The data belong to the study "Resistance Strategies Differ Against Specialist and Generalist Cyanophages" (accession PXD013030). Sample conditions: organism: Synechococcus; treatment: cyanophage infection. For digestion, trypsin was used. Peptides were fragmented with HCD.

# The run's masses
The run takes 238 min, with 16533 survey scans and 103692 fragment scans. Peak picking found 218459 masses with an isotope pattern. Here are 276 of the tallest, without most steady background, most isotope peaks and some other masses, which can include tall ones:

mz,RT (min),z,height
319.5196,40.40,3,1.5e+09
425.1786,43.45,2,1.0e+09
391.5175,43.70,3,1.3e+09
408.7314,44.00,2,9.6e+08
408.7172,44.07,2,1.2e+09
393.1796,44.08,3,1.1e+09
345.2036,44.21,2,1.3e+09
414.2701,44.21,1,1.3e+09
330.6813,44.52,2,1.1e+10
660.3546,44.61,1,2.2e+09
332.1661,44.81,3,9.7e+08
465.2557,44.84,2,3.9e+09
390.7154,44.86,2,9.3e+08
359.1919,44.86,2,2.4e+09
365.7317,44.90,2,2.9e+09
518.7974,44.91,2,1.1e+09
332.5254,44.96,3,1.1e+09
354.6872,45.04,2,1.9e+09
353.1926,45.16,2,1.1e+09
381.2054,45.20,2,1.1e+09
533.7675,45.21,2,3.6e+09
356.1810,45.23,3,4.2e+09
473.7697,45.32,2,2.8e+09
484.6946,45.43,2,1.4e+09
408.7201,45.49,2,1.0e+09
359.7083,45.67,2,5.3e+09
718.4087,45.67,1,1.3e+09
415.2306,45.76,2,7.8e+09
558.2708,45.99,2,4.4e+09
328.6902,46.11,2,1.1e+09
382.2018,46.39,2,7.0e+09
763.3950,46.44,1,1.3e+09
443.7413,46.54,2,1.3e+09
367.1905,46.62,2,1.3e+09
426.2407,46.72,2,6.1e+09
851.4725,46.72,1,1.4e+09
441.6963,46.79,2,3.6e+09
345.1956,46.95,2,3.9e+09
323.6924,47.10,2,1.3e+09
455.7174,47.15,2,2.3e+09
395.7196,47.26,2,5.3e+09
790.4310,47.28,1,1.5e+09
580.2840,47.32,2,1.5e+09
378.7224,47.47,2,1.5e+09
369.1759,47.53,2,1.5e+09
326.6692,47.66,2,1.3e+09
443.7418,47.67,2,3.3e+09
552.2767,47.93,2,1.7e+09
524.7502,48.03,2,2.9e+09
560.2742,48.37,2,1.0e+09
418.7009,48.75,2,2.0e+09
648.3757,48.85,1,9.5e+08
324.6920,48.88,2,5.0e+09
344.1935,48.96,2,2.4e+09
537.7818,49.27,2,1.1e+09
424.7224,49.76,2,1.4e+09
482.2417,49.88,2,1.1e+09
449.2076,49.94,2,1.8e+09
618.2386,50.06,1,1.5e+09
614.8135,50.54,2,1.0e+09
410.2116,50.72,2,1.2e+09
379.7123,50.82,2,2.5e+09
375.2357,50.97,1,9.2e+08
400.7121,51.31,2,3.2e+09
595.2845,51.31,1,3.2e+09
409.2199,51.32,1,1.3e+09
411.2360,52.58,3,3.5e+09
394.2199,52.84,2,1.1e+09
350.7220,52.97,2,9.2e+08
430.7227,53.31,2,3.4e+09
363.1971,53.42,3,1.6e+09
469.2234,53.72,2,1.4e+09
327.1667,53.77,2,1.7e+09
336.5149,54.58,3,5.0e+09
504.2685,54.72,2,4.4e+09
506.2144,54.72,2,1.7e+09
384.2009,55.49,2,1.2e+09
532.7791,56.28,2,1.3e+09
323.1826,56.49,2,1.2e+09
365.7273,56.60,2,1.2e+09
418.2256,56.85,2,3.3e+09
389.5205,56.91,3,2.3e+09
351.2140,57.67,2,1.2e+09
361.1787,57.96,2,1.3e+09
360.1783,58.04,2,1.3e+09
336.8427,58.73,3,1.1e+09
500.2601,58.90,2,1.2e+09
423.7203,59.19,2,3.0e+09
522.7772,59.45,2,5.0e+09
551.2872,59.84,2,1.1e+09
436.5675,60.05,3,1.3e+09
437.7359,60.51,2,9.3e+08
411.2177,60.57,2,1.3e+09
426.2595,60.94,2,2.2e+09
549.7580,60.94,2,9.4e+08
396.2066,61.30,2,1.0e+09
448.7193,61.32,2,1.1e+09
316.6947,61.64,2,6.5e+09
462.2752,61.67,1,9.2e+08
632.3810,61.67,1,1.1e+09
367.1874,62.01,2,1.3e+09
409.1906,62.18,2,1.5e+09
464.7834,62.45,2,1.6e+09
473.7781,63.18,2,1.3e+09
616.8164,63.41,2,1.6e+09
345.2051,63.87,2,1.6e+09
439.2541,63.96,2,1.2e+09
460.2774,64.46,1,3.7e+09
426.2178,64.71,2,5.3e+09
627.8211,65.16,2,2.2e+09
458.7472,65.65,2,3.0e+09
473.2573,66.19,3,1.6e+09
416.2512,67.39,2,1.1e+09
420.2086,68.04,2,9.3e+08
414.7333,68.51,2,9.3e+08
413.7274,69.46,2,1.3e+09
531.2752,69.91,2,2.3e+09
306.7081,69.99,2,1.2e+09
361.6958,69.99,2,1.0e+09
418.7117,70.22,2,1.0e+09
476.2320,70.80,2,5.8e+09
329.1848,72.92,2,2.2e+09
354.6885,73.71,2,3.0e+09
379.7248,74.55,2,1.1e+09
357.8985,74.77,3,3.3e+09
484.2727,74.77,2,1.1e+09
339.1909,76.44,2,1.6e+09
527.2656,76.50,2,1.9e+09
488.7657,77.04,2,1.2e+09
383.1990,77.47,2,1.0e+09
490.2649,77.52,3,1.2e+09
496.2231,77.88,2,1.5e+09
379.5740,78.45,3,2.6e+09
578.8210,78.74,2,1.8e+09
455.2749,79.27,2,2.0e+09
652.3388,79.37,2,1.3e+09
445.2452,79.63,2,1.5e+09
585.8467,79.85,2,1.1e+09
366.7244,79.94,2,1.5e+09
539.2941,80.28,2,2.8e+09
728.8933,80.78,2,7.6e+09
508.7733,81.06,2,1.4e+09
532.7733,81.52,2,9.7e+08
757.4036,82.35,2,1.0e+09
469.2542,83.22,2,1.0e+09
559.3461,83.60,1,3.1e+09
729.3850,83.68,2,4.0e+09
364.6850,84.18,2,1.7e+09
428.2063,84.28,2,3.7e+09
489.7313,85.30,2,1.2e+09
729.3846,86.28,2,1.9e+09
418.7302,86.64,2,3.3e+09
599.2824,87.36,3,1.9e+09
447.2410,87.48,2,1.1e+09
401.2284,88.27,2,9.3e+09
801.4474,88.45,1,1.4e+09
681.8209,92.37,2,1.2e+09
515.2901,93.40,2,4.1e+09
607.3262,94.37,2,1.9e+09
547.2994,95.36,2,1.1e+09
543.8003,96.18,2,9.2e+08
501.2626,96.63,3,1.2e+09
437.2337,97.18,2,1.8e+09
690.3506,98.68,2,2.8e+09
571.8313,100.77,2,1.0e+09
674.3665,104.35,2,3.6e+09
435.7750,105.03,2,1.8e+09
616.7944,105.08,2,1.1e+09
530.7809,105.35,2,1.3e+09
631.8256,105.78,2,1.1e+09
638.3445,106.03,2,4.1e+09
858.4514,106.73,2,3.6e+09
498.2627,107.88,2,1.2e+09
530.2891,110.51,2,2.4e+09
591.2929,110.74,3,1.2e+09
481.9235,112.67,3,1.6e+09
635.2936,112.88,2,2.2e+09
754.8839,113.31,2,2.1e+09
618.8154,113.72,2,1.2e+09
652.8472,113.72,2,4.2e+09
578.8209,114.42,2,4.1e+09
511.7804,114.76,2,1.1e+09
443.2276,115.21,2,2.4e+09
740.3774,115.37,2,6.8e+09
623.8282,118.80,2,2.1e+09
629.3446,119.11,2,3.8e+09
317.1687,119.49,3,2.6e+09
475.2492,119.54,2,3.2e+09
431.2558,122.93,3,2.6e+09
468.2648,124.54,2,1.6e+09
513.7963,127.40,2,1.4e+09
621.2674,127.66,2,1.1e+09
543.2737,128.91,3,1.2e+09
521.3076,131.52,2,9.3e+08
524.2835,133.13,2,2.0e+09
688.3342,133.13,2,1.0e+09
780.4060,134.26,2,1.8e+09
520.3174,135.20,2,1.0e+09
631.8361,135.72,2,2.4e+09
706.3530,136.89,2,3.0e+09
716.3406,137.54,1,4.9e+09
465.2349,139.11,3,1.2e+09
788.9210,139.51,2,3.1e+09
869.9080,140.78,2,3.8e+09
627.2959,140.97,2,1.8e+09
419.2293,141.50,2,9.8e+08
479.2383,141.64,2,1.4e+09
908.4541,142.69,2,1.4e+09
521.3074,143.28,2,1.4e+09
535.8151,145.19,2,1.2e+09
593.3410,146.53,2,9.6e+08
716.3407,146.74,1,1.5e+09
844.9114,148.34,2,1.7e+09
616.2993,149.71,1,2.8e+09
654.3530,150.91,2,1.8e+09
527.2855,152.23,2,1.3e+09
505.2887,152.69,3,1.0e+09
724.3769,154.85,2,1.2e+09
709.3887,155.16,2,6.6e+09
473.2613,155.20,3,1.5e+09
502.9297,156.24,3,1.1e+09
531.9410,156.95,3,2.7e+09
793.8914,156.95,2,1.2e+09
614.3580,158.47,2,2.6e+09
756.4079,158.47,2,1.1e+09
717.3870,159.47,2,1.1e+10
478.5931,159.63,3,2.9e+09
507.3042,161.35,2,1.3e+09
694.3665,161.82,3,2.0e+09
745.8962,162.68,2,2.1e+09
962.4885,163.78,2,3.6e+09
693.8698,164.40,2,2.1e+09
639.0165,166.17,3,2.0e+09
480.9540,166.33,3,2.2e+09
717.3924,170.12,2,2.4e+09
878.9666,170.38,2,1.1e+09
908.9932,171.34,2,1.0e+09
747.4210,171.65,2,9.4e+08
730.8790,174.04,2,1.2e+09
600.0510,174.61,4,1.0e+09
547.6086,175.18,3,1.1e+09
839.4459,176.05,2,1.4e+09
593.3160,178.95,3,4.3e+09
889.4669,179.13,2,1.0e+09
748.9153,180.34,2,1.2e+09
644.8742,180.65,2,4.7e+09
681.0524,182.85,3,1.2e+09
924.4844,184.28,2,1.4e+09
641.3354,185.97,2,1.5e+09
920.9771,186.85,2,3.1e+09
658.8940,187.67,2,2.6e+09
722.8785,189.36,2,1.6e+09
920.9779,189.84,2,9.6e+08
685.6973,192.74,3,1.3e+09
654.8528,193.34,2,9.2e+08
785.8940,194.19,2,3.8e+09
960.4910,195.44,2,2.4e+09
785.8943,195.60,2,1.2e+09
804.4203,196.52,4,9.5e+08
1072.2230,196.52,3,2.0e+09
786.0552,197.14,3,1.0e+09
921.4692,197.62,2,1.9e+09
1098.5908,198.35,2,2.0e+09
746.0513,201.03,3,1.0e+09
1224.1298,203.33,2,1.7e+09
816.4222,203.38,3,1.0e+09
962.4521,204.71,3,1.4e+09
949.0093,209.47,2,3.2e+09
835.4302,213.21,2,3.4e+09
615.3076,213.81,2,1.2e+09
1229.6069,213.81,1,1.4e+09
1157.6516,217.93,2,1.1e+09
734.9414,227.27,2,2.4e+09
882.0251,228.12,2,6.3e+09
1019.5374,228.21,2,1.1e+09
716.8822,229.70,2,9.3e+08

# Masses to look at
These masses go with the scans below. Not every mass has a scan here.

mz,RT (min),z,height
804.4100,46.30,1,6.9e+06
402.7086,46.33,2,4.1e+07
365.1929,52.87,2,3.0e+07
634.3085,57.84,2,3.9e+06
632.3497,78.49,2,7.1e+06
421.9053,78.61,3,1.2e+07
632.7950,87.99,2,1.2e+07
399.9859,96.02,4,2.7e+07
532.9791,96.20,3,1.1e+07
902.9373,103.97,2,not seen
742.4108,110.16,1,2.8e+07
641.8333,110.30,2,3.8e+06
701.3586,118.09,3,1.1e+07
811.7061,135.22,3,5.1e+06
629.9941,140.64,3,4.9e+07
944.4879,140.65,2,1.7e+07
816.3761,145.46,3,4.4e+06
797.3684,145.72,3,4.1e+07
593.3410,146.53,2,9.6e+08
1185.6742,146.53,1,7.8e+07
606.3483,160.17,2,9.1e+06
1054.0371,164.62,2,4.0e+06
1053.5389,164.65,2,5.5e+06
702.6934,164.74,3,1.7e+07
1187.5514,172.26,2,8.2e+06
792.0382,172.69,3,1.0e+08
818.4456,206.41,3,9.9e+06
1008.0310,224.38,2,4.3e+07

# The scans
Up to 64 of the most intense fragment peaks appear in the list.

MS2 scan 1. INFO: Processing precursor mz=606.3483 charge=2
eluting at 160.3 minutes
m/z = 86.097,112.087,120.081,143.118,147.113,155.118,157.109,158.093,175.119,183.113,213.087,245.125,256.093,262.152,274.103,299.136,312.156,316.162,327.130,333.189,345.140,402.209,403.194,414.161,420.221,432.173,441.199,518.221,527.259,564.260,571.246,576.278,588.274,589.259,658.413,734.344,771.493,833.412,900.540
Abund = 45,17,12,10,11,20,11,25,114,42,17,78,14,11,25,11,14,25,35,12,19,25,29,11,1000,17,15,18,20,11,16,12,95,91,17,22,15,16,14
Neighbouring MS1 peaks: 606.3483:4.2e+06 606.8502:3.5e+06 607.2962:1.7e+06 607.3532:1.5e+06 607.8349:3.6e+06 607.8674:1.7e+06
Ion assignments: y1 +K (147.113), y6 (658.413), y7 +I (771.493), y8 +E (900.540), b2 +(+26)-VG (183.113), b3 +E (312.156), b4 +E (441.199), a2 (155.118), imm L/I (86.097)
Possible peptides:
* (+26)-VGEEIEIVGIK (prob. 0.40)

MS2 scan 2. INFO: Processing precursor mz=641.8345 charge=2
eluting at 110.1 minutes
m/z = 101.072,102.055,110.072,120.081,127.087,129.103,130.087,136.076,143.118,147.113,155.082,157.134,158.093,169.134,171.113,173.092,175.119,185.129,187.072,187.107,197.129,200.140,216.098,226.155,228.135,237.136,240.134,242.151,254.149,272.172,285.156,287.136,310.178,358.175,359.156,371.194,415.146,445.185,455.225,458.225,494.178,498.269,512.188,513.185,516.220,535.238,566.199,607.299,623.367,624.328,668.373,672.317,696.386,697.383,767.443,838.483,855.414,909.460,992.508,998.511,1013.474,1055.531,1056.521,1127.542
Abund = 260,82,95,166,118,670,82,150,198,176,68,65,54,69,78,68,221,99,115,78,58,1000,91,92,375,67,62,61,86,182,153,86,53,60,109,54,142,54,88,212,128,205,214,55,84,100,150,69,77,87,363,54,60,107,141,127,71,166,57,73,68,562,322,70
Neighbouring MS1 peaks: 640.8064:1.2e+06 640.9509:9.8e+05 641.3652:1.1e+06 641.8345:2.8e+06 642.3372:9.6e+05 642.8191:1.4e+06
Ion assignments: y1 +R (175.119), y2 +P (272.172), y4 +PE (498.269), y6 +GL (668.373), y7 +V (767.443), y8 +A (838.483), y9 +C(cam) (998.511), y10 +G (1055.531), b2 +(cam)-AV (228.135), b3 +G (285.156), b4 +C(cam) (445.185), b5 +A (516.220), b7 +VG (672.317), y1-17 (158.093), a1 (101.072), a2 (200.140), int AV-28 (143.118), int AV (171.113), imm E (102.055)
Possible peptides:
* (cam)-AVGC(cam)AVGLPEPR (prob. 0.65)

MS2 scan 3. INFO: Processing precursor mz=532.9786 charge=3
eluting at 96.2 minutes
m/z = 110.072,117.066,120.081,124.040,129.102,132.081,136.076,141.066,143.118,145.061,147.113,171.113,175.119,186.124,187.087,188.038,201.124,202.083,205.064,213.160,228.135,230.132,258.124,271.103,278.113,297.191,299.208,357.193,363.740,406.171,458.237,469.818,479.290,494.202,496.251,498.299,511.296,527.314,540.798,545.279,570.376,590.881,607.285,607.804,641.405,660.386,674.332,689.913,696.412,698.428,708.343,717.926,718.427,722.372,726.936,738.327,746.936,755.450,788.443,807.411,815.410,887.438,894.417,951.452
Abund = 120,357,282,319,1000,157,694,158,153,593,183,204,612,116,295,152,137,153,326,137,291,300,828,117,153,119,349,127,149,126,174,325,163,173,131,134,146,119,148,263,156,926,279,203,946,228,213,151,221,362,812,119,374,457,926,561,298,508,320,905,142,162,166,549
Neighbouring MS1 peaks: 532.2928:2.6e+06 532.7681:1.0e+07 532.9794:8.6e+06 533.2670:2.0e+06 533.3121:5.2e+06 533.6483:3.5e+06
Ion assignments: y1 +R (175.119), y6^2 (363.740), y8^2 +LV (469.818), y10^2 +LE (590.881), y11^2 +T (641.405), y12^2 +N (698.428), y13^2 +G (726.936), y14^2 +G (755.450), b2 +SG (145.061), b3 +G (202.083), y12-17^2 (689.913), y13-18^2 (717.926), y13-17^2 (718.427), y14-17^2 (746.936), a2 (117.066)
Possible peptides:
* SGGNTLELVGKPIRR (prob. 0.99)

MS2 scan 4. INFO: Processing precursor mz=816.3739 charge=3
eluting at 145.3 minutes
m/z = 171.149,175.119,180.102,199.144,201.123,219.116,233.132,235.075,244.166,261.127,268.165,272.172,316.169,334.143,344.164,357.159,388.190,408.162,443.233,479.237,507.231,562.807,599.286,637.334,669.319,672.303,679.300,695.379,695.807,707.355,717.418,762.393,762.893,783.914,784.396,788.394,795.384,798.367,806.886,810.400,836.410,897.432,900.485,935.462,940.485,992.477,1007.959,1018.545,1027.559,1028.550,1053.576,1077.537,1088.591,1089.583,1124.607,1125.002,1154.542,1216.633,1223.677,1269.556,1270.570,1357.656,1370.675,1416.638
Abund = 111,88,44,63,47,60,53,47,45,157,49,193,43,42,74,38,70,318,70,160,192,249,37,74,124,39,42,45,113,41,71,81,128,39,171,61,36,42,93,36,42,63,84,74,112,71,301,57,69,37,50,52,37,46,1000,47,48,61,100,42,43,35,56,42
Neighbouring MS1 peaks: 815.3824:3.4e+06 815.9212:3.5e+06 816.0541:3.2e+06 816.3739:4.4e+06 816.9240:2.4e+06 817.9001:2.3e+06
Ion assignments: y5 (695.379), y6 +D (810.400), y7 +S (897.432), y9 +EQ (1154.542), y10 +D (1269.556), y11 +F (1416.638), y16^2 (1007.959), y18^2 +SM(ox) (1125.002), b2 +VV (199.144), b3-18 (268.165), a2 (171.149)
Possible peptides:
* VVSM(ox)PC(cam)VELFDEQSDAYK(cam)EK (prob. 0.30)
* VVSM(ox)PC(cam)VELFDEQSDAYKE(cam)K (prob. 0.05)

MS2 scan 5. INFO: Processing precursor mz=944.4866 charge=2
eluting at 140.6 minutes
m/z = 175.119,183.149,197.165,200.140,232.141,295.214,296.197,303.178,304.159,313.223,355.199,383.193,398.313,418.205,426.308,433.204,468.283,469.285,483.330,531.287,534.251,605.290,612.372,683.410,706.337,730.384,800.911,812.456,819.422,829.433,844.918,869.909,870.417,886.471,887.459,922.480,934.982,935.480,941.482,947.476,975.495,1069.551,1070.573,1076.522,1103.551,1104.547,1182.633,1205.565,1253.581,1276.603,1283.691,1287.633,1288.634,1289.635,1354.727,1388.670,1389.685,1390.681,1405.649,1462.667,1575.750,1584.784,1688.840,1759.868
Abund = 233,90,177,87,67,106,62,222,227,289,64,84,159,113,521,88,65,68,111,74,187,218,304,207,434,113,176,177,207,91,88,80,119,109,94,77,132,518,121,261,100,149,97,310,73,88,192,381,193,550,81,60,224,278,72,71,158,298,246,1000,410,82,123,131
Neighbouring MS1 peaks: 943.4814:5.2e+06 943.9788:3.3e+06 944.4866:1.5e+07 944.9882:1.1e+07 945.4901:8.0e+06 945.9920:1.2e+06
Ion assignments: y1 +R (175.119), y2 +E (304.159), y3 +E (433.204), y4 +T (534.251), y5 +A (605.290), y6 +T (706.337), y7 +I (819.422), y8 +Q (947.476), y9 +E (1076.522), y10 +E (1205.565), y11 +A (1276.603), y12 +E (1405.649), y13 +G (1462.667), y14 +L (1575.750), y15 +L (1688.840), y15^2 (844.918), y16 +A (1759.868), b2 +KA (200.140), b3 +L (313.223), b4 +L (426.308), b5 +G (483.330), b6 +E (612.372), b7 +A (683.410), b8 +E (812.456), b10 +EQ (1069.551), b11 +I (1182.633), b12 +T (1283.691), b13 +A (1354.727), b3-18 (295.214), b3-17 (296.197), a4 (398.313), precursor-18^2 (935.480)
Possible peptides:
* KALLGEAEEQITATEER (prob. 0.99)

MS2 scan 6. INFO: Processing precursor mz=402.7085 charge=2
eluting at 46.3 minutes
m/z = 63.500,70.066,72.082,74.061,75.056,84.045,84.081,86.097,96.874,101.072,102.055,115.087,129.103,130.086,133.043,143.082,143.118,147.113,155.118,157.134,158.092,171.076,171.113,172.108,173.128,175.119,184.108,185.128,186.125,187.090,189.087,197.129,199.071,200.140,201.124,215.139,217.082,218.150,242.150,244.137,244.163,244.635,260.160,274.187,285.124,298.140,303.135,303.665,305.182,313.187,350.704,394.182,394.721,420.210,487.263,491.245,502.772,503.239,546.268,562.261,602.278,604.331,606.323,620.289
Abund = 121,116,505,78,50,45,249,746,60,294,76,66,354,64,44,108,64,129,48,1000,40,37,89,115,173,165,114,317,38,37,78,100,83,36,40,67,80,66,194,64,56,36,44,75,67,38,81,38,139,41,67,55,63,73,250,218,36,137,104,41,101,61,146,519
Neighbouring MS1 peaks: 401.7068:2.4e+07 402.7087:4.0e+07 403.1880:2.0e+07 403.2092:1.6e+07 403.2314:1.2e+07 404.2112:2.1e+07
Ion assignments: y1 +K (147.113), y2 +A (218.150), y3 +S (305.182), y4 +D (420.210), y5 +A (491.245), y6 +E (620.289), b2 +AL (185.128), y1-18 (129.103), y1-17 (130.086), y2-18 (200.140), y2-17 (201.124), y6-18 (602.278), a2 (157.134), imm E-18 (84.045), imm K-17 (84.081), imm L/I (86.097), imm E (102.055)
Possible peptides:
* ALEADSAK (prob. 0.99)

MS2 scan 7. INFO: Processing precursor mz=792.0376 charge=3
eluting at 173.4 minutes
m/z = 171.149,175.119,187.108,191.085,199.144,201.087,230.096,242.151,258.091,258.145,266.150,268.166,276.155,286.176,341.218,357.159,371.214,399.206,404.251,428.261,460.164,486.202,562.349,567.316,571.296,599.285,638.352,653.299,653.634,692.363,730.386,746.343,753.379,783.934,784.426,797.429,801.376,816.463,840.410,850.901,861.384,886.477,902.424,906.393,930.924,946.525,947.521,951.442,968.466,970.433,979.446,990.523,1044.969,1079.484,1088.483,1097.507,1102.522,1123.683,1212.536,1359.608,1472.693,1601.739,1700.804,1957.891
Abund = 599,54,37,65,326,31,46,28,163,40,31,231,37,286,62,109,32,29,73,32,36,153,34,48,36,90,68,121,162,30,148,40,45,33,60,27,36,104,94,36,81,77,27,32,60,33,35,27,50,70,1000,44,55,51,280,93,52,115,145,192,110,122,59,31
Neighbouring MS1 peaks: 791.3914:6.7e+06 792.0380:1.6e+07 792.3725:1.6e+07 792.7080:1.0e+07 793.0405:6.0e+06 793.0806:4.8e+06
Ion assignments: y2 +EK (276.155), y3 +K (404.251), y4 +Y (567.316), y5 +A (638.352), y6 +D (753.379), y7 +S (840.410), y8 +Q (968.466), y9 +E (1097.507), y10 +D (1212.536), y11 +F (1359.608), y12 +L (1472.693), y13 +E (1601.739), y13^2 (801.376), y14 +V (1700.804), y14^2 (850.901), y15^2 +C(cam) (930.924), y16 +P (1957.891), y16^2 (979.446), y17^2 +M (1044.969), y18^2 +S (1088.483), b2 +VV (199.144), b3 +S (286.176), y2-18 (258.145), y8-17 (951.442), y16-18^2 (970.433), b3-18 (268.166), b4-18 (399.206), a2 (171.149), int VS (187.108), int PC(cam)-28 (230.096), int PC(cam) (258.091), int PC(cam)V (357.159), int PC(cam)VE (486.202), int PC(cam)VEL (599.285)
Possible peptides:
* VVSMPC(cam)VELFDEQSDAYKEK (prob. 0.99)

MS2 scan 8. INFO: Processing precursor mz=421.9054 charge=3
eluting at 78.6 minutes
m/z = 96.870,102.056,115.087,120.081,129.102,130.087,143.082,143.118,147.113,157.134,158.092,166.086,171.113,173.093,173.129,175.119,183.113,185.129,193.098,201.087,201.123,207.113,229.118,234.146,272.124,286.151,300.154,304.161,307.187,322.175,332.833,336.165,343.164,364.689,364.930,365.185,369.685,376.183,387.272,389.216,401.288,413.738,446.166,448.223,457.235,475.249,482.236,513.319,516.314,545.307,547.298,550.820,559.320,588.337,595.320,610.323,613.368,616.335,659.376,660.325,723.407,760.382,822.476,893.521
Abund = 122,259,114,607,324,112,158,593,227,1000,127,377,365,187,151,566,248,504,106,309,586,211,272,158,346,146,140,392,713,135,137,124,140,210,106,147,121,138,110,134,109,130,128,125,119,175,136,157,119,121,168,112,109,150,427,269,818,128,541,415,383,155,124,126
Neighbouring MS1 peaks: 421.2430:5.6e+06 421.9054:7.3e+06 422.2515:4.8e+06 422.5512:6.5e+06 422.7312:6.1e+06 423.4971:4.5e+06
Ion assignments: y1 +K (147.113), y5 (610.323), y6 +L (723.407), y7 +V (822.476), y8 +A (893.521), y10^2 +AE (547.298), b2 +VA (171.113), y1-18 (129.102), y1-17 (130.087), a2 (143.118), imm E (102.056)
Possible peptides:
* VAAEAVLSM(ox)TKK (prob. 0.90)

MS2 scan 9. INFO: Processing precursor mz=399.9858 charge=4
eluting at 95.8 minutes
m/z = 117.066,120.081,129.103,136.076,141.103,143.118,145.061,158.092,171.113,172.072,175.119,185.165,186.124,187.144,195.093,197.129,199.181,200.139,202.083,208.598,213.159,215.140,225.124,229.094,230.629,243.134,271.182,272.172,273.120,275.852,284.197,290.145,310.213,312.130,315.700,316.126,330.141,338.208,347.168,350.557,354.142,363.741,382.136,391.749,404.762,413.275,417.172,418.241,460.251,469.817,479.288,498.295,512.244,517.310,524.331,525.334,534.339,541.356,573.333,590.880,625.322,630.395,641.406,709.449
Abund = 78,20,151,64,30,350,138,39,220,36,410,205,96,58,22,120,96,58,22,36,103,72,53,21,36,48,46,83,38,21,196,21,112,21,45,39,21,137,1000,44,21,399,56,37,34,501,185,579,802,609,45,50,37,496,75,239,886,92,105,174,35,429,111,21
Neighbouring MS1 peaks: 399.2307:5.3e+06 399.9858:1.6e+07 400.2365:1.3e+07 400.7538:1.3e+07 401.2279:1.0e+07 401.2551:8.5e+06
Same neutral mass as scan 3, in a different charge state and at about the same time. Shared peaks include that scan's b2, b3, y1, y6^2, y8^2, y10^2 and y11^2.
Ion assignments: y1 +R (175.119), y4 +PIR (541.356), y4^2 (271.182), y6^2 +GK (363.741), y7^2 +V (413.275), y7^3 (275.852), y8^2 +L (469.817), y9^2 +E (534.339), y10^2 +L (590.880), y11^2 +T (641.406), b2 +SG (145.061), b3 +G (202.083), b4 +N (316.126), b5 +T (417.172), y1-17 (158.092), y4-17 (524.331), y6-17 (709.449), y7-17^2 (404.762), y9-18^2 (525.334), b6-18 (512.244), a2 (117.066), int GGN (229.094), int GNT (273.120), int GGNT (330.141)
Possible peptides:
* SGGNTLELVGKPIRR (prob. 0.99)

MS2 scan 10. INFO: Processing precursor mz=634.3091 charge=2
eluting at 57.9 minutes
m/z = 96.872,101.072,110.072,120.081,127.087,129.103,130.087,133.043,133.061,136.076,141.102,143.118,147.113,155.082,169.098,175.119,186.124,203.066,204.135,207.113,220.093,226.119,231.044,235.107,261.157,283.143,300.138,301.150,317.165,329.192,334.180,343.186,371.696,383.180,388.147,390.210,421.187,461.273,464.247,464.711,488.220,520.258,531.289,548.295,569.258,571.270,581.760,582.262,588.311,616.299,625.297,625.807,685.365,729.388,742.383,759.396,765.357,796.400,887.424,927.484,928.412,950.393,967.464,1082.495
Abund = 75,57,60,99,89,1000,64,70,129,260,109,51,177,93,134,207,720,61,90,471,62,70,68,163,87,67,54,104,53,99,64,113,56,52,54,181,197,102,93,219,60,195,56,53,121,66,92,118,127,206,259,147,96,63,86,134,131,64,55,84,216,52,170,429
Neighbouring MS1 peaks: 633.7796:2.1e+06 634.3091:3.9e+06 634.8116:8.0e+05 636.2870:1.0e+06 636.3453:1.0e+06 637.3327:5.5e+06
Ion assignments: y1 +K (147.113), y2 +N (261.157), y3 +C(cam) (421.187), y4 +V (520.258), y6 +YI (796.400), y8 +GN (967.464), y9 +N(deam) (1082.495), b2 +GK (186.124), b3 +N(deam) (301.150), y1-18 (129.103), y1-17 (130.087), b2-17 (169.098), b3-18 (283.143), precursor-18^2 (625.297), imm C(cam) (133.043), imm Y (136.076)
Possible peptides:
* GKN(deam)GNYIVC(cam)NK (prob. 0.99)

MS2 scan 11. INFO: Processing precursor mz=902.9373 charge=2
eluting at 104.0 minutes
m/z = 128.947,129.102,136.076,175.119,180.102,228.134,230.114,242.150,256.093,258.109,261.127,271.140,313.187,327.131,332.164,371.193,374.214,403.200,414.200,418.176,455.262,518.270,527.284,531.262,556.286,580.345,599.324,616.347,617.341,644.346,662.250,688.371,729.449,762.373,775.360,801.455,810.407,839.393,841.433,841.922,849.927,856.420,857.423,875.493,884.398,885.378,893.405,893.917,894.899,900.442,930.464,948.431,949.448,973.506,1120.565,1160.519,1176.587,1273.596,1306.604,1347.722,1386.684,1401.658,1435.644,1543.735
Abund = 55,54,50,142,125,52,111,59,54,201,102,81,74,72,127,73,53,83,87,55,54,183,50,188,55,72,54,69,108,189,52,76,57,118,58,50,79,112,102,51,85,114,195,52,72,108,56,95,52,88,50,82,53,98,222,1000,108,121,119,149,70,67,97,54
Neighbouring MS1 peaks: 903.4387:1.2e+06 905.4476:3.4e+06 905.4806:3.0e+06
Ion assignments: y1 +R (175.119), y3 +AQ (374.214), y7 (762.373), y9 +AD (948.431), y11 +PD (1160.519), y12 +I (1273.596), y13 +Q (1401.658), y15 +AA (1543.735), b2 +LM(ox) (261.127), b3 +A (332.164), b4 +A (403.200), b5 +Q (531.262), b6 +I (644.346), b8 +PD (856.420), b6-64 (580.345), b8-17 (839.393), a6 (616.347), precursor-17^2 (893.917), int AAQ (271.140), int AQI (313.187), int M(ox)AAQ (418.176), b8 iso1 (857.423)
Possible peptides:
* LM(ox)AAQIPDADGTTEAQR as its M+1 isotope (prob. 0.99)

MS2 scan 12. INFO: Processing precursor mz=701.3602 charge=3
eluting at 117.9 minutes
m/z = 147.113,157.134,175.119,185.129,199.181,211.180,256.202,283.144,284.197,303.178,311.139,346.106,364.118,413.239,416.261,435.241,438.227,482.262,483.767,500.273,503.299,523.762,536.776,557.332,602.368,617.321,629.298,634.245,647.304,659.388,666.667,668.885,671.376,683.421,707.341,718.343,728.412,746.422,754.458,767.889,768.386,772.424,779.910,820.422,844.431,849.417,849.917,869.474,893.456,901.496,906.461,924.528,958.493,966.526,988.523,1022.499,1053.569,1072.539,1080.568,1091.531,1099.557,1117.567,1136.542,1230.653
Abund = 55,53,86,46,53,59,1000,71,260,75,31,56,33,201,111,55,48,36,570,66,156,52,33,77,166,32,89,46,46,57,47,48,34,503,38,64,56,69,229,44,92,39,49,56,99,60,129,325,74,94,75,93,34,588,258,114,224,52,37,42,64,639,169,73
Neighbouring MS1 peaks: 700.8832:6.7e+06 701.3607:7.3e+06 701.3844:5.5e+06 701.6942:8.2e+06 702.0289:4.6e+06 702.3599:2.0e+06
Ion assignments: y1 +K (147.113), y5 (557.332), y6 +N (671.376), y7 +T (772.424), y8 +P (869.474), y8^2 (435.241), y9 +P (966.526), y9^2 (483.767), y10 +N (1080.568), y16^2 (849.917), b5 (503.299), b6 +V (602.368), b7 +G (659.388), b8 +S (746.422), b9 +M(ox) (893.456), b10 +E (1022.499), b11 +N (1136.542), b8-18 (728.412), b9-18^2 (438.227), b11-64 (1072.539), b14-18^2 (707.341), int SM(ox)E-18 (346.106), int SM(ox)E (364.118)
Possible peptides:
* KGFAVVGSM(ox)ENPPTNPEAIK (prob. 0.99)

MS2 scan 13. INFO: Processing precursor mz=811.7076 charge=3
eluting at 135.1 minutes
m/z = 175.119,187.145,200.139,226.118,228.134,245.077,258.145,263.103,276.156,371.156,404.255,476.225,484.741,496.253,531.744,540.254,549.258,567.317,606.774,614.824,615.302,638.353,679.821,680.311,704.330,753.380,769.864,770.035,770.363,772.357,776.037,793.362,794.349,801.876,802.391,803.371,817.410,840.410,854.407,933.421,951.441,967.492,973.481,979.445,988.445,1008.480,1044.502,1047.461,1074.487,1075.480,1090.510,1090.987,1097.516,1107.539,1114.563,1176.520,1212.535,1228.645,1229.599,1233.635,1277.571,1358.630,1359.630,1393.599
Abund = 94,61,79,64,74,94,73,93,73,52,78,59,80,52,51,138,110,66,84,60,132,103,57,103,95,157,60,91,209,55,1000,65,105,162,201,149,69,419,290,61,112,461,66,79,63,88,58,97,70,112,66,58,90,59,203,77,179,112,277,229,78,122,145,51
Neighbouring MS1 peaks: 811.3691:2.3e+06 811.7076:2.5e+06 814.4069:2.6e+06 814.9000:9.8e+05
Relative to scan 7, the neutral mass is about 59.01 Da heavier. The peaks in common include that scan's y4, y5, y6, y7, y9, y10, y11 and y16^2.
Ion assignments: y2 +EK (276.156), y3 +K (404.255), y4 +Y (567.317), y5 +A (638.353), y6 +D (753.380), y7 +S (840.410), y8^2 +Q (484.741), y9 +E (1097.516), y9^2 (549.258), y10 +D (1212.535), y10^2 (606.774), y11 +F (1359.630), y11^2 (680.311), y16^2 (979.445), b4 (476.225), b9 (1074.487), y2-18 (258.145), y8-17 (951.441), y9-18^2 (540.254)
Possible peptides:
* (carb)-VVSM(ox)PC(cam)VELFDEQSDAYKEK (prob. 0.85)

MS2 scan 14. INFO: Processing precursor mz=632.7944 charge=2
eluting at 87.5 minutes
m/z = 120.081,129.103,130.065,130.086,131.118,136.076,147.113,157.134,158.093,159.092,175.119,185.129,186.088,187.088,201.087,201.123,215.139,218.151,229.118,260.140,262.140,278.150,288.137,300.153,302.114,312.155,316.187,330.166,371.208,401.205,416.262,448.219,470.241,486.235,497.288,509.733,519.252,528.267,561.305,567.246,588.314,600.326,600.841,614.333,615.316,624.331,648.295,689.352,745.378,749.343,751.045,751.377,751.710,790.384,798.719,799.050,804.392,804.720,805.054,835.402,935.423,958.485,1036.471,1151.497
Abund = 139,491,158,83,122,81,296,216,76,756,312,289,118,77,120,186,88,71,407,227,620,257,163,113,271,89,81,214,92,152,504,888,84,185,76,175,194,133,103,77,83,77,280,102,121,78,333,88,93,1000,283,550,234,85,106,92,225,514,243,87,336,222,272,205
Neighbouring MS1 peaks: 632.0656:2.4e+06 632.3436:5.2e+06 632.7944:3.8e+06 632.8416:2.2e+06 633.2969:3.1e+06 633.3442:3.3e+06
Ion assignments: y1 +R (175.119), y4 +TNE (519.252), y5 +E (648.295), y6 +T (749.343), y7 +W (935.423), y8 +T (1036.471), y9 +D (1151.497), b2 +ID (229.118), b3 +T (330.166), y1-17 (158.093), y8-18^2 (509.733), y9-18^2 (567.246), b3-18 (312.155), a2 (201.123), imm W (159.092)
Possible peptides:
* IDTWTETNER (prob. 0.99)

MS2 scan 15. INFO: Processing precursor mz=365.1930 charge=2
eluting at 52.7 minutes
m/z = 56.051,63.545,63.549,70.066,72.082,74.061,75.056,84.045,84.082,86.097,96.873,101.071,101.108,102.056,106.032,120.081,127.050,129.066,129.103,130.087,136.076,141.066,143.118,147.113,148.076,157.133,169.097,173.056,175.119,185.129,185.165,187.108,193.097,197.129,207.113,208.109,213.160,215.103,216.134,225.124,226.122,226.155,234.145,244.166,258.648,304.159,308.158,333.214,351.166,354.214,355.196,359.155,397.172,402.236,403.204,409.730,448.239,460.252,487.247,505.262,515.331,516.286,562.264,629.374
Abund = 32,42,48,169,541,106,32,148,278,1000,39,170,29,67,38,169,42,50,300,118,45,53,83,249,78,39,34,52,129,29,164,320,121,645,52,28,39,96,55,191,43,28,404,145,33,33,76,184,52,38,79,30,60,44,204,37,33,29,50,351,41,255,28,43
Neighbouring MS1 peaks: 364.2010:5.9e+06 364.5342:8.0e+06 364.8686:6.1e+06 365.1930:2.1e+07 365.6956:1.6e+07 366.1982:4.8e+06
Ion assignments: y1 +K (147.113), y5 (505.262), b2 +(pyro)-QL (225.124), y1-18 (129.103), y1-17 (130.087), y2-17 (187.108), y5-18 (487.247), b2-18 (207.113), b3-18 (308.158), a1 (84.045), a2 (197.129), int TEAG (359.155), imm T (74.061), imm K-17 (84.082), imm L/I (86.097), imm Q (101.071), imm K (101.108), imm E (102.056)
Possible peptides:
* (pyro)-QLTEAGK (prob. 0.65)

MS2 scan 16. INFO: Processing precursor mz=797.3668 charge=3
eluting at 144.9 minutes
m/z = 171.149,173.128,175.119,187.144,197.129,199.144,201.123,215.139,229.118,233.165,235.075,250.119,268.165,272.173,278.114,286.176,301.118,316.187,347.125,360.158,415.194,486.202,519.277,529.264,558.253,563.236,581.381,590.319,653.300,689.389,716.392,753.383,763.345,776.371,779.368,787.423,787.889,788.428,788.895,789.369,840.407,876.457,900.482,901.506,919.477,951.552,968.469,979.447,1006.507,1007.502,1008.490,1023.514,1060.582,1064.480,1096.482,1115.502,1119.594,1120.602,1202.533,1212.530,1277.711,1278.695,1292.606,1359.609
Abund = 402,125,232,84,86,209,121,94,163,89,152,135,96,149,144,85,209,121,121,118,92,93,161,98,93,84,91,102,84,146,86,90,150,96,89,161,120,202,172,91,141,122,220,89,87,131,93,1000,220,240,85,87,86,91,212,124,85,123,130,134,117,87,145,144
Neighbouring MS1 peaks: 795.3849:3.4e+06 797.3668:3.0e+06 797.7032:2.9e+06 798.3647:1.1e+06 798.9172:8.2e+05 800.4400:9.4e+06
Compared with scan 7, this peptide measures about 15.99 Da heavier. Recurring here: that scan's b2, b3, y6, y7, y8, y10, y11 and y16^2. Shifted by that mass, divided by the ion's charge: scan 7's y18^2 to 1096.482.
Ion assignments: y6 (753.383), y7 +S (840.407), y8 +Q (968.469), y10 +DE (1212.530), y11 +F (1359.609), y16^2 (979.447), y18^2 +SM(ox) (1096.482), b2 +VV (199.144), b3 +S (286.176), b7 (789.369), y18-64^2 (1064.480), b3-18 (268.165), a2 (171.149), int PC(cam)VE (486.202)
Possible peptides:
* VVSM(ox)PC(cam)VELFDEQSDAYKEK (prob. 0.90)

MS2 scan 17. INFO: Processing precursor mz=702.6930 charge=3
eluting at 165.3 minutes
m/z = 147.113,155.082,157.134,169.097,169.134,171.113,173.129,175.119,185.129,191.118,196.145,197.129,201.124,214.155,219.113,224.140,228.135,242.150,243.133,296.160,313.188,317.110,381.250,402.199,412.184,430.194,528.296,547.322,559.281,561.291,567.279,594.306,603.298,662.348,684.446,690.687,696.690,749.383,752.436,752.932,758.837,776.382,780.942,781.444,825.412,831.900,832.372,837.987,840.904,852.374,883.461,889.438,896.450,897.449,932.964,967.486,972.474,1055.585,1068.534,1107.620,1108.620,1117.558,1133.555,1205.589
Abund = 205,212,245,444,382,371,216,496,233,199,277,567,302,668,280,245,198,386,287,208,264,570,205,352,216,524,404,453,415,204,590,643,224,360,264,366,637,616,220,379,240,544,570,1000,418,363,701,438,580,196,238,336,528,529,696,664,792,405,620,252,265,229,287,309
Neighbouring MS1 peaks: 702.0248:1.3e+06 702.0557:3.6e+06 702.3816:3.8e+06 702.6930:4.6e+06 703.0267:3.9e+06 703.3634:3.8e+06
Ion assignments: y1 +R (175.119), y5 (547.322), y6 +D (662.348), y7 +Y (825.412), y8 +A (896.450), y9 +A (967.486), y10 +T (1068.534), y11 +H (1205.589), y11^2 (603.298), y14^2 +AFQ (776.382), y15^2 +E (840.904), y16^2 +L (897.449), y17^2 +A (932.964), b2 +QL (242.150), b3 +A (313.188), y15-18^2 (831.900), b2-18 (224.140), b3-17 (296.160), b8-18 (883.461), b10-18^2 (561.291), a2 (214.155), precursor-18^3 (696.690)
Possible peptides:
* QLALEAFQHTAAYDTAISR (prob. 0.99)

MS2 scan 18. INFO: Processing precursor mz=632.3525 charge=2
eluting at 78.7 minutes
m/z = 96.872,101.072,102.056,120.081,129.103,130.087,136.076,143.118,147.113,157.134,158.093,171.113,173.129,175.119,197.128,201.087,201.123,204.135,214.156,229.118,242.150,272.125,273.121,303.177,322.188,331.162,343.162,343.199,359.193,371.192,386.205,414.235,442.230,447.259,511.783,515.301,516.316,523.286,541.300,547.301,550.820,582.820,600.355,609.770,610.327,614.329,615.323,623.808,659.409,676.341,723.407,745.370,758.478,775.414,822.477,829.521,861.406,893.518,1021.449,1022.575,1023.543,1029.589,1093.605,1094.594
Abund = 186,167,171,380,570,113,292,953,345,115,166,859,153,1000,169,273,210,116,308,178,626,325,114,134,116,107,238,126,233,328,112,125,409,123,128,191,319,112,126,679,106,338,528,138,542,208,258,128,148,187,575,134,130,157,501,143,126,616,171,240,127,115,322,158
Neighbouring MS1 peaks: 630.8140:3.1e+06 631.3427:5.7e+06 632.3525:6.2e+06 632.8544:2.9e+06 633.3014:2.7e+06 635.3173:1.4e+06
The same neutral mass as scan 8, in a different charge state and at about the same time. The peaks in common include scan 8's b2, y1, y5, y6, y7, y8 and y10^2.
Ion assignments: y1 +K (147.113), y4 +M(ox)TK (523.286), y5 +S (610.327), y6 +L (723.407), y7 +V (822.477), y8 +A (893.518), y8^2 (447.259), y9^2 +E (511.783), y10 +A (1093.605), y10^2 (547.301), y11^2 +A (582.820), b2 +VA (171.113), b3 +A (242.150), b4 +E (371.192), b5 +A (442.230), b6 +V (541.300), y1-18 (129.103), y1-17 (130.087), y6-64 (659.409), y7-64 (758.478), y8-64 (829.521), y10-64^2 (515.301), y11-64^2 (550.820), a2 (143.118), a3 (214.156), a4 (343.199), a5 (414.235), precursor-64^2 (600.355), int LS-28 (173.129), int AE (201.087), int LS (201.123), int AAE (272.125), int AAEA (343.162), imm E (102.056)
Possible peptides:
* VAAEAVLSM(ox)TKK (prob. 0.99)

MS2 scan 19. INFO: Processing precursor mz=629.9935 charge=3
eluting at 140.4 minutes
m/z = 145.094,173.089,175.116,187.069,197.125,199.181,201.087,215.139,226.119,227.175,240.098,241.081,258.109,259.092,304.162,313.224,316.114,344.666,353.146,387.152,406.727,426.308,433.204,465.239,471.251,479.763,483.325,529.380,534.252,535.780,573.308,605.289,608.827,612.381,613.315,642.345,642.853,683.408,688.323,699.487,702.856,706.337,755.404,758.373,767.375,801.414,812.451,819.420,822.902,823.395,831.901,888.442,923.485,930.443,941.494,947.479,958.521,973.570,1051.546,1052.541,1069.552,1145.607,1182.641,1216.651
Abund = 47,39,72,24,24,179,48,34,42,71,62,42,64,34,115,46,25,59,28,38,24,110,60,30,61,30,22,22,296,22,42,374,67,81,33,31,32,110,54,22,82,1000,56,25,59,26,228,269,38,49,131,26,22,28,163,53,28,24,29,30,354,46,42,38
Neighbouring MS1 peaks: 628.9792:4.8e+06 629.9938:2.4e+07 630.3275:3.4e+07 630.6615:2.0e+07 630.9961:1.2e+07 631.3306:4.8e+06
Same neutral mass as scan 5, at another charge and at about the same time. Shared peaks include scan 5's y1, y2, y3, y4, y5, y6, y7 and y8.
Ion assignments: y1 +R (175.116), y2 +E (304.162), y3 +E (433.204), y4 +T (534.252), y5 +A (605.289), y6 +T (706.337), y7 +I (819.420), y8 +Q (947.479), b3 +KAL (313.224), b4 +L (426.308), b5 +G (483.325), b7 +EA (683.408), b8 +E (812.451), b8^2 (406.727), b9 +E (941.494), b9^2 (471.251), b10 +Q (1069.552), b11 +I (1182.641), b12^2 +T (642.345), y6-18 (688.323), y6-18^2 (344.666), y7-18 (801.414), y8-18^2 (465.239), b9-18 (923.485), b10-18 (1051.546), int LL-28 (199.181), int EA (201.087), int IT (215.139), int LL (227.175), int EQ-18 (240.098), int EE-18 (241.081), int EQ (258.109), int EE (259.092), int EEQ (387.152), b12^2 iso1 (642.853), b10-18 iso1 (1052.541)
Possible peptides:
* KALLGEAEEQITATEER (prob. 0.99)

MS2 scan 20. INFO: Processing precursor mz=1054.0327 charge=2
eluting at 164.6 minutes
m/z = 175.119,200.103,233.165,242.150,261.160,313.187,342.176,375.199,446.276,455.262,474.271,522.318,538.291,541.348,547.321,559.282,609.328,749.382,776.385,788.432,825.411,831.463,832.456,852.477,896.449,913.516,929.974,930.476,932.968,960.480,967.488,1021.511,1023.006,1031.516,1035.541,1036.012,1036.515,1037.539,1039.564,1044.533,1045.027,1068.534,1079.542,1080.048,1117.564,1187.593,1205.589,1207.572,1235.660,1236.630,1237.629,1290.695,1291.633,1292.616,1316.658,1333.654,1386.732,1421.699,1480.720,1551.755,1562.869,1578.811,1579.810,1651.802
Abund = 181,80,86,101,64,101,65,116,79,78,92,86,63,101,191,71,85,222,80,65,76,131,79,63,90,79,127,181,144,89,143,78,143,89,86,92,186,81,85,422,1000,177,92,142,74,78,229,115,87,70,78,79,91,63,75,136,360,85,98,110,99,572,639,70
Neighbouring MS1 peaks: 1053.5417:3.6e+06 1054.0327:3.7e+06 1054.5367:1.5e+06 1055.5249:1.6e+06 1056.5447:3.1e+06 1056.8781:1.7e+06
Ion assignments: y1 +R (175.119), y4 +AIS (446.276), y5 +T (547.321), y7 +YD (825.411), y8 +A (896.449), y9 +A (967.488), y10 +T (1068.534), y11 +H (1205.589), y12 +Q (1333.654), y13 +F (1480.720), y14 +A (1551.755), y14^2 (776.385), y17^2 +ALE (932.968), b2 +QL (242.150), b3 +A (313.187), y11-18 (1187.593), b5-17 (538.291), b6-17 (609.328), b9-17 (1021.511), precursor-18^2 (1044.533), precursor-17^2 (1045.027)
Possible peptides:
* QLALEAFQHTAAYDTAISR as its M+1 isotope (prob. 0.99)

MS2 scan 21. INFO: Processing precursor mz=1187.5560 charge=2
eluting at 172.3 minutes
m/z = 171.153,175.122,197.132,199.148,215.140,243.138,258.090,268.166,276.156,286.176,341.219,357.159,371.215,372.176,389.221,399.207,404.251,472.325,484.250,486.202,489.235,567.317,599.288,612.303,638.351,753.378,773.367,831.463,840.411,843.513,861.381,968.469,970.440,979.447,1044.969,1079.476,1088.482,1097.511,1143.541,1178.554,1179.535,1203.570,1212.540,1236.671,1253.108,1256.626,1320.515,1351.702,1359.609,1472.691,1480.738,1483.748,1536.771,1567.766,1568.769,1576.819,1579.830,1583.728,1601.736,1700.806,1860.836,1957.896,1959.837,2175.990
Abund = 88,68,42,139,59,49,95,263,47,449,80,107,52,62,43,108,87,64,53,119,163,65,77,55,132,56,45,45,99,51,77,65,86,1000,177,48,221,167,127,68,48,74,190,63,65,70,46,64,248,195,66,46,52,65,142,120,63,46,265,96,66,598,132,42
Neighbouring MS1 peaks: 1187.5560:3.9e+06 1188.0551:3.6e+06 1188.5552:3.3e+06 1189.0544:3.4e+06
The same neutral mass as scan 7, at another charge. The peaks in common include that scan's y11, y12, y13, y14, y16, y16^2, y17^2 and y18^2.
Ion assignments: y2 +EK (276.156), y3 +K (404.251), y4 +Y (567.317), y5 +A (638.351), y6 +D (753.378), y7 +S (840.411), y8 +Q (968.469), y9 +E (1097.511), y10 +D (1212.540), y11 +F (1359.609), y12 +L (1472.691), y13 +E (1601.736), y14 +V (1700.806), y15 +C(cam) (1860.836), y16 +P (1957.896), y16^2 (979.447), y17^2 +M (1044.969), y18^2 +S (1088.482), b3 +VVS (286.176), b7 (773.367), y13-18 (1583.728), y16-18^2 (970.440), y18-18^2 (1079.476), b3-18 (268.166), b4-18 (399.207), precursor-18^2 (1178.554), int PC(cam) (258.090), int PC(cam)V (357.159), int PC(cam)VE (486.202), int PC(cam)VEL (599.288)
Possible peptides:
* VVSMPC(cam)VELFDEQSDAYKEK (prob. 0.99)

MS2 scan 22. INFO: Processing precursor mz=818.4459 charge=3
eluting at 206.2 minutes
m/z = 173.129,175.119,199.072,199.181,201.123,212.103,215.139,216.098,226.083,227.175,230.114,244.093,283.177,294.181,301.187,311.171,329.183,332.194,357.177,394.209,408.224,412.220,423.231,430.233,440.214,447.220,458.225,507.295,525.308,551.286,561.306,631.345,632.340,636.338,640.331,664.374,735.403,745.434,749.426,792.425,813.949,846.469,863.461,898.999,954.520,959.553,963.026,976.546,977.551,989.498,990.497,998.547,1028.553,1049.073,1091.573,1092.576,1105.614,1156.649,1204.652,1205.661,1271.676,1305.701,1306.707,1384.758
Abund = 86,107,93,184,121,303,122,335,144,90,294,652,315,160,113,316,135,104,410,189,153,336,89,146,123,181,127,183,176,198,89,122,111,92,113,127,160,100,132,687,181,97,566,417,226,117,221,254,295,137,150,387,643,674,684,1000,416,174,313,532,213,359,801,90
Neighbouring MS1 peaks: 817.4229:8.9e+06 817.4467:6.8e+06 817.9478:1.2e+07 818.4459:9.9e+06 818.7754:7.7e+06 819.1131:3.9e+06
Ion assignments: y1 +R (175.119), y9 (1028.553), y10 +K (1156.649), y11 +D (1271.676), y11^2 (636.338), y12 +I (1384.758), y13^2 +L (749.426), y14^2 +E (813.949), y16^2 +GI (898.999), y17^2 +Q (963.026), y18^2 +A (998.547), y19^2 +T (1049.073), y20^2 +L (1105.614), b2 +NE (244.093), b3 +L (357.177), b4 +T (458.225), y17-17^2 (954.520), b2-18 (226.083), b4-18 (440.214), a2 (216.098), a3 (329.183), a4 (430.233), int PGG (212.103), int KPG (283.177)
Possible peptides:
* NELTAQGIELIDKPGGITEWIR (prob. 0.90)

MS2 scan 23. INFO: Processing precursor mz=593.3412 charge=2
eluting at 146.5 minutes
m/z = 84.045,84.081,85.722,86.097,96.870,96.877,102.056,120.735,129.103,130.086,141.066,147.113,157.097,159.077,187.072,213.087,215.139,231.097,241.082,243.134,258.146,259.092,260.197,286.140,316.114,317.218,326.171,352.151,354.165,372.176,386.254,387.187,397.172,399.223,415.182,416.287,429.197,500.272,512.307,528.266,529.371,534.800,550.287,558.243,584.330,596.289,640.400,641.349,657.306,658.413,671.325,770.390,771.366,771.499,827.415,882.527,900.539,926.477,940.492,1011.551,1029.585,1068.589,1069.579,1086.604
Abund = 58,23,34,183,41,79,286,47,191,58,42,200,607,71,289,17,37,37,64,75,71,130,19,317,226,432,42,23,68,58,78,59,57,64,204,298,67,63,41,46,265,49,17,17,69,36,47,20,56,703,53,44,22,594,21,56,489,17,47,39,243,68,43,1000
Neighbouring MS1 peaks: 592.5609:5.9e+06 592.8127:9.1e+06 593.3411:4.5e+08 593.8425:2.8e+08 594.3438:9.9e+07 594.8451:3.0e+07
Ion assignments: y1 +K (147.113), y2 +I (260.197), y3 +G (317.218), y4 +V (416.287), y5 +I (529.371), y6 +E (658.413), y7 +I (771.499), y7^2 (386.254), y8 +E (900.539), y9 +E (1029.585), y10 +G (1086.604), b2 +VG (157.097), b3 +E (286.140), b4 +E (415.182), b5 +I (528.266), b6 +E (657.306), b7 +I (770.390), b9 +VG (926.477), y1-17 (130.086), y6-18 (640.400), y8-18 (882.527), y10-18 (1068.589), y10-17 (1069.579), y10-18^2 (534.800), b4-18 (397.172), a2 (129.103), a3 (258.146), a4 (387.187), a5 (500.272), precursor-18^2 (584.330), int GE-28 (159.077), int GE (187.072), int EI-28 (215.139), int EE-28 (231.097), int EE-18 (241.082), int EI (243.134), int EE (259.092), int GEE (316.114), int EEI-18 (354.165), int EEI (372.176), int EIVG (399.223), int GEEI (429.197), imm E-18 (84.045), imm K-17 (84.081), imm L/I (86.097), imm E (102.056)
Possible peptides:
* VGEEIEIVGIK (prob. 0.99)

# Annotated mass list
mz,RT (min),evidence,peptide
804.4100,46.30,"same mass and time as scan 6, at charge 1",ALEADSAK
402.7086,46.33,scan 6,ALEADSAK
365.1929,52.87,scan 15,(pyro)-QLTEAGK (uncertain)
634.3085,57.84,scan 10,GKN(deam)GNYIVC(cam)NK
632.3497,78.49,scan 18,VAAEAVLSM(ox)TKK
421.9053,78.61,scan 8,VAAEAVLSM(ox)TKK
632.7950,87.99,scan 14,IDTWTETNER
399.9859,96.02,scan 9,SGGNTLELVGKPIRR
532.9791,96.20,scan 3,SGGNTLELVGKPIRR
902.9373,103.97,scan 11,LM(ox)AAQIPDADGTTEAQR as its M+1 isotope
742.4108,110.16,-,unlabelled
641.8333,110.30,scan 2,(cam)-AVGC(cam)AVGLPEPR (uncertain)
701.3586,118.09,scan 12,KGFAVVGSM(ox)ENPPTNPEAIK
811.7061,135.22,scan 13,(carb)-VVSM(ox)PC(cam)VELFDEQSDAYKEK
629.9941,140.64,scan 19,KALLGEAEEQITATEER
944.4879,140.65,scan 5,KALLGEAEEQITATEER
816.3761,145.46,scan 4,VVSM(ox)PC(cam)VELFDEQSDAYK(cam)EK (only a guess)
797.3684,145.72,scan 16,VVSM(ox)PC(cam)VELFDEQSDAYKEK
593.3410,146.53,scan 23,VGEEIEIVGIK
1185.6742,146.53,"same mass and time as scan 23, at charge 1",VGEEIEIVGIK
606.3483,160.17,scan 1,(+26)-VGEEIEIVGIK (only a guess)
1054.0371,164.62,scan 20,QLALEAFQHTAAYDTAISR as its M+1 isotope
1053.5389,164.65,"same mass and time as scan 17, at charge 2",QLALEAFQHTAAYDTAISR
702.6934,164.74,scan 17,QLALEAFQHTAAYDTAISR
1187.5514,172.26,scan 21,VVSMPC(cam)VELFDEQSDAYKEK
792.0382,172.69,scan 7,VVSMPC(cam)VELFDEQSDAYKEK
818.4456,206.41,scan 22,NELTAQGIELIDKPGGITEWIR
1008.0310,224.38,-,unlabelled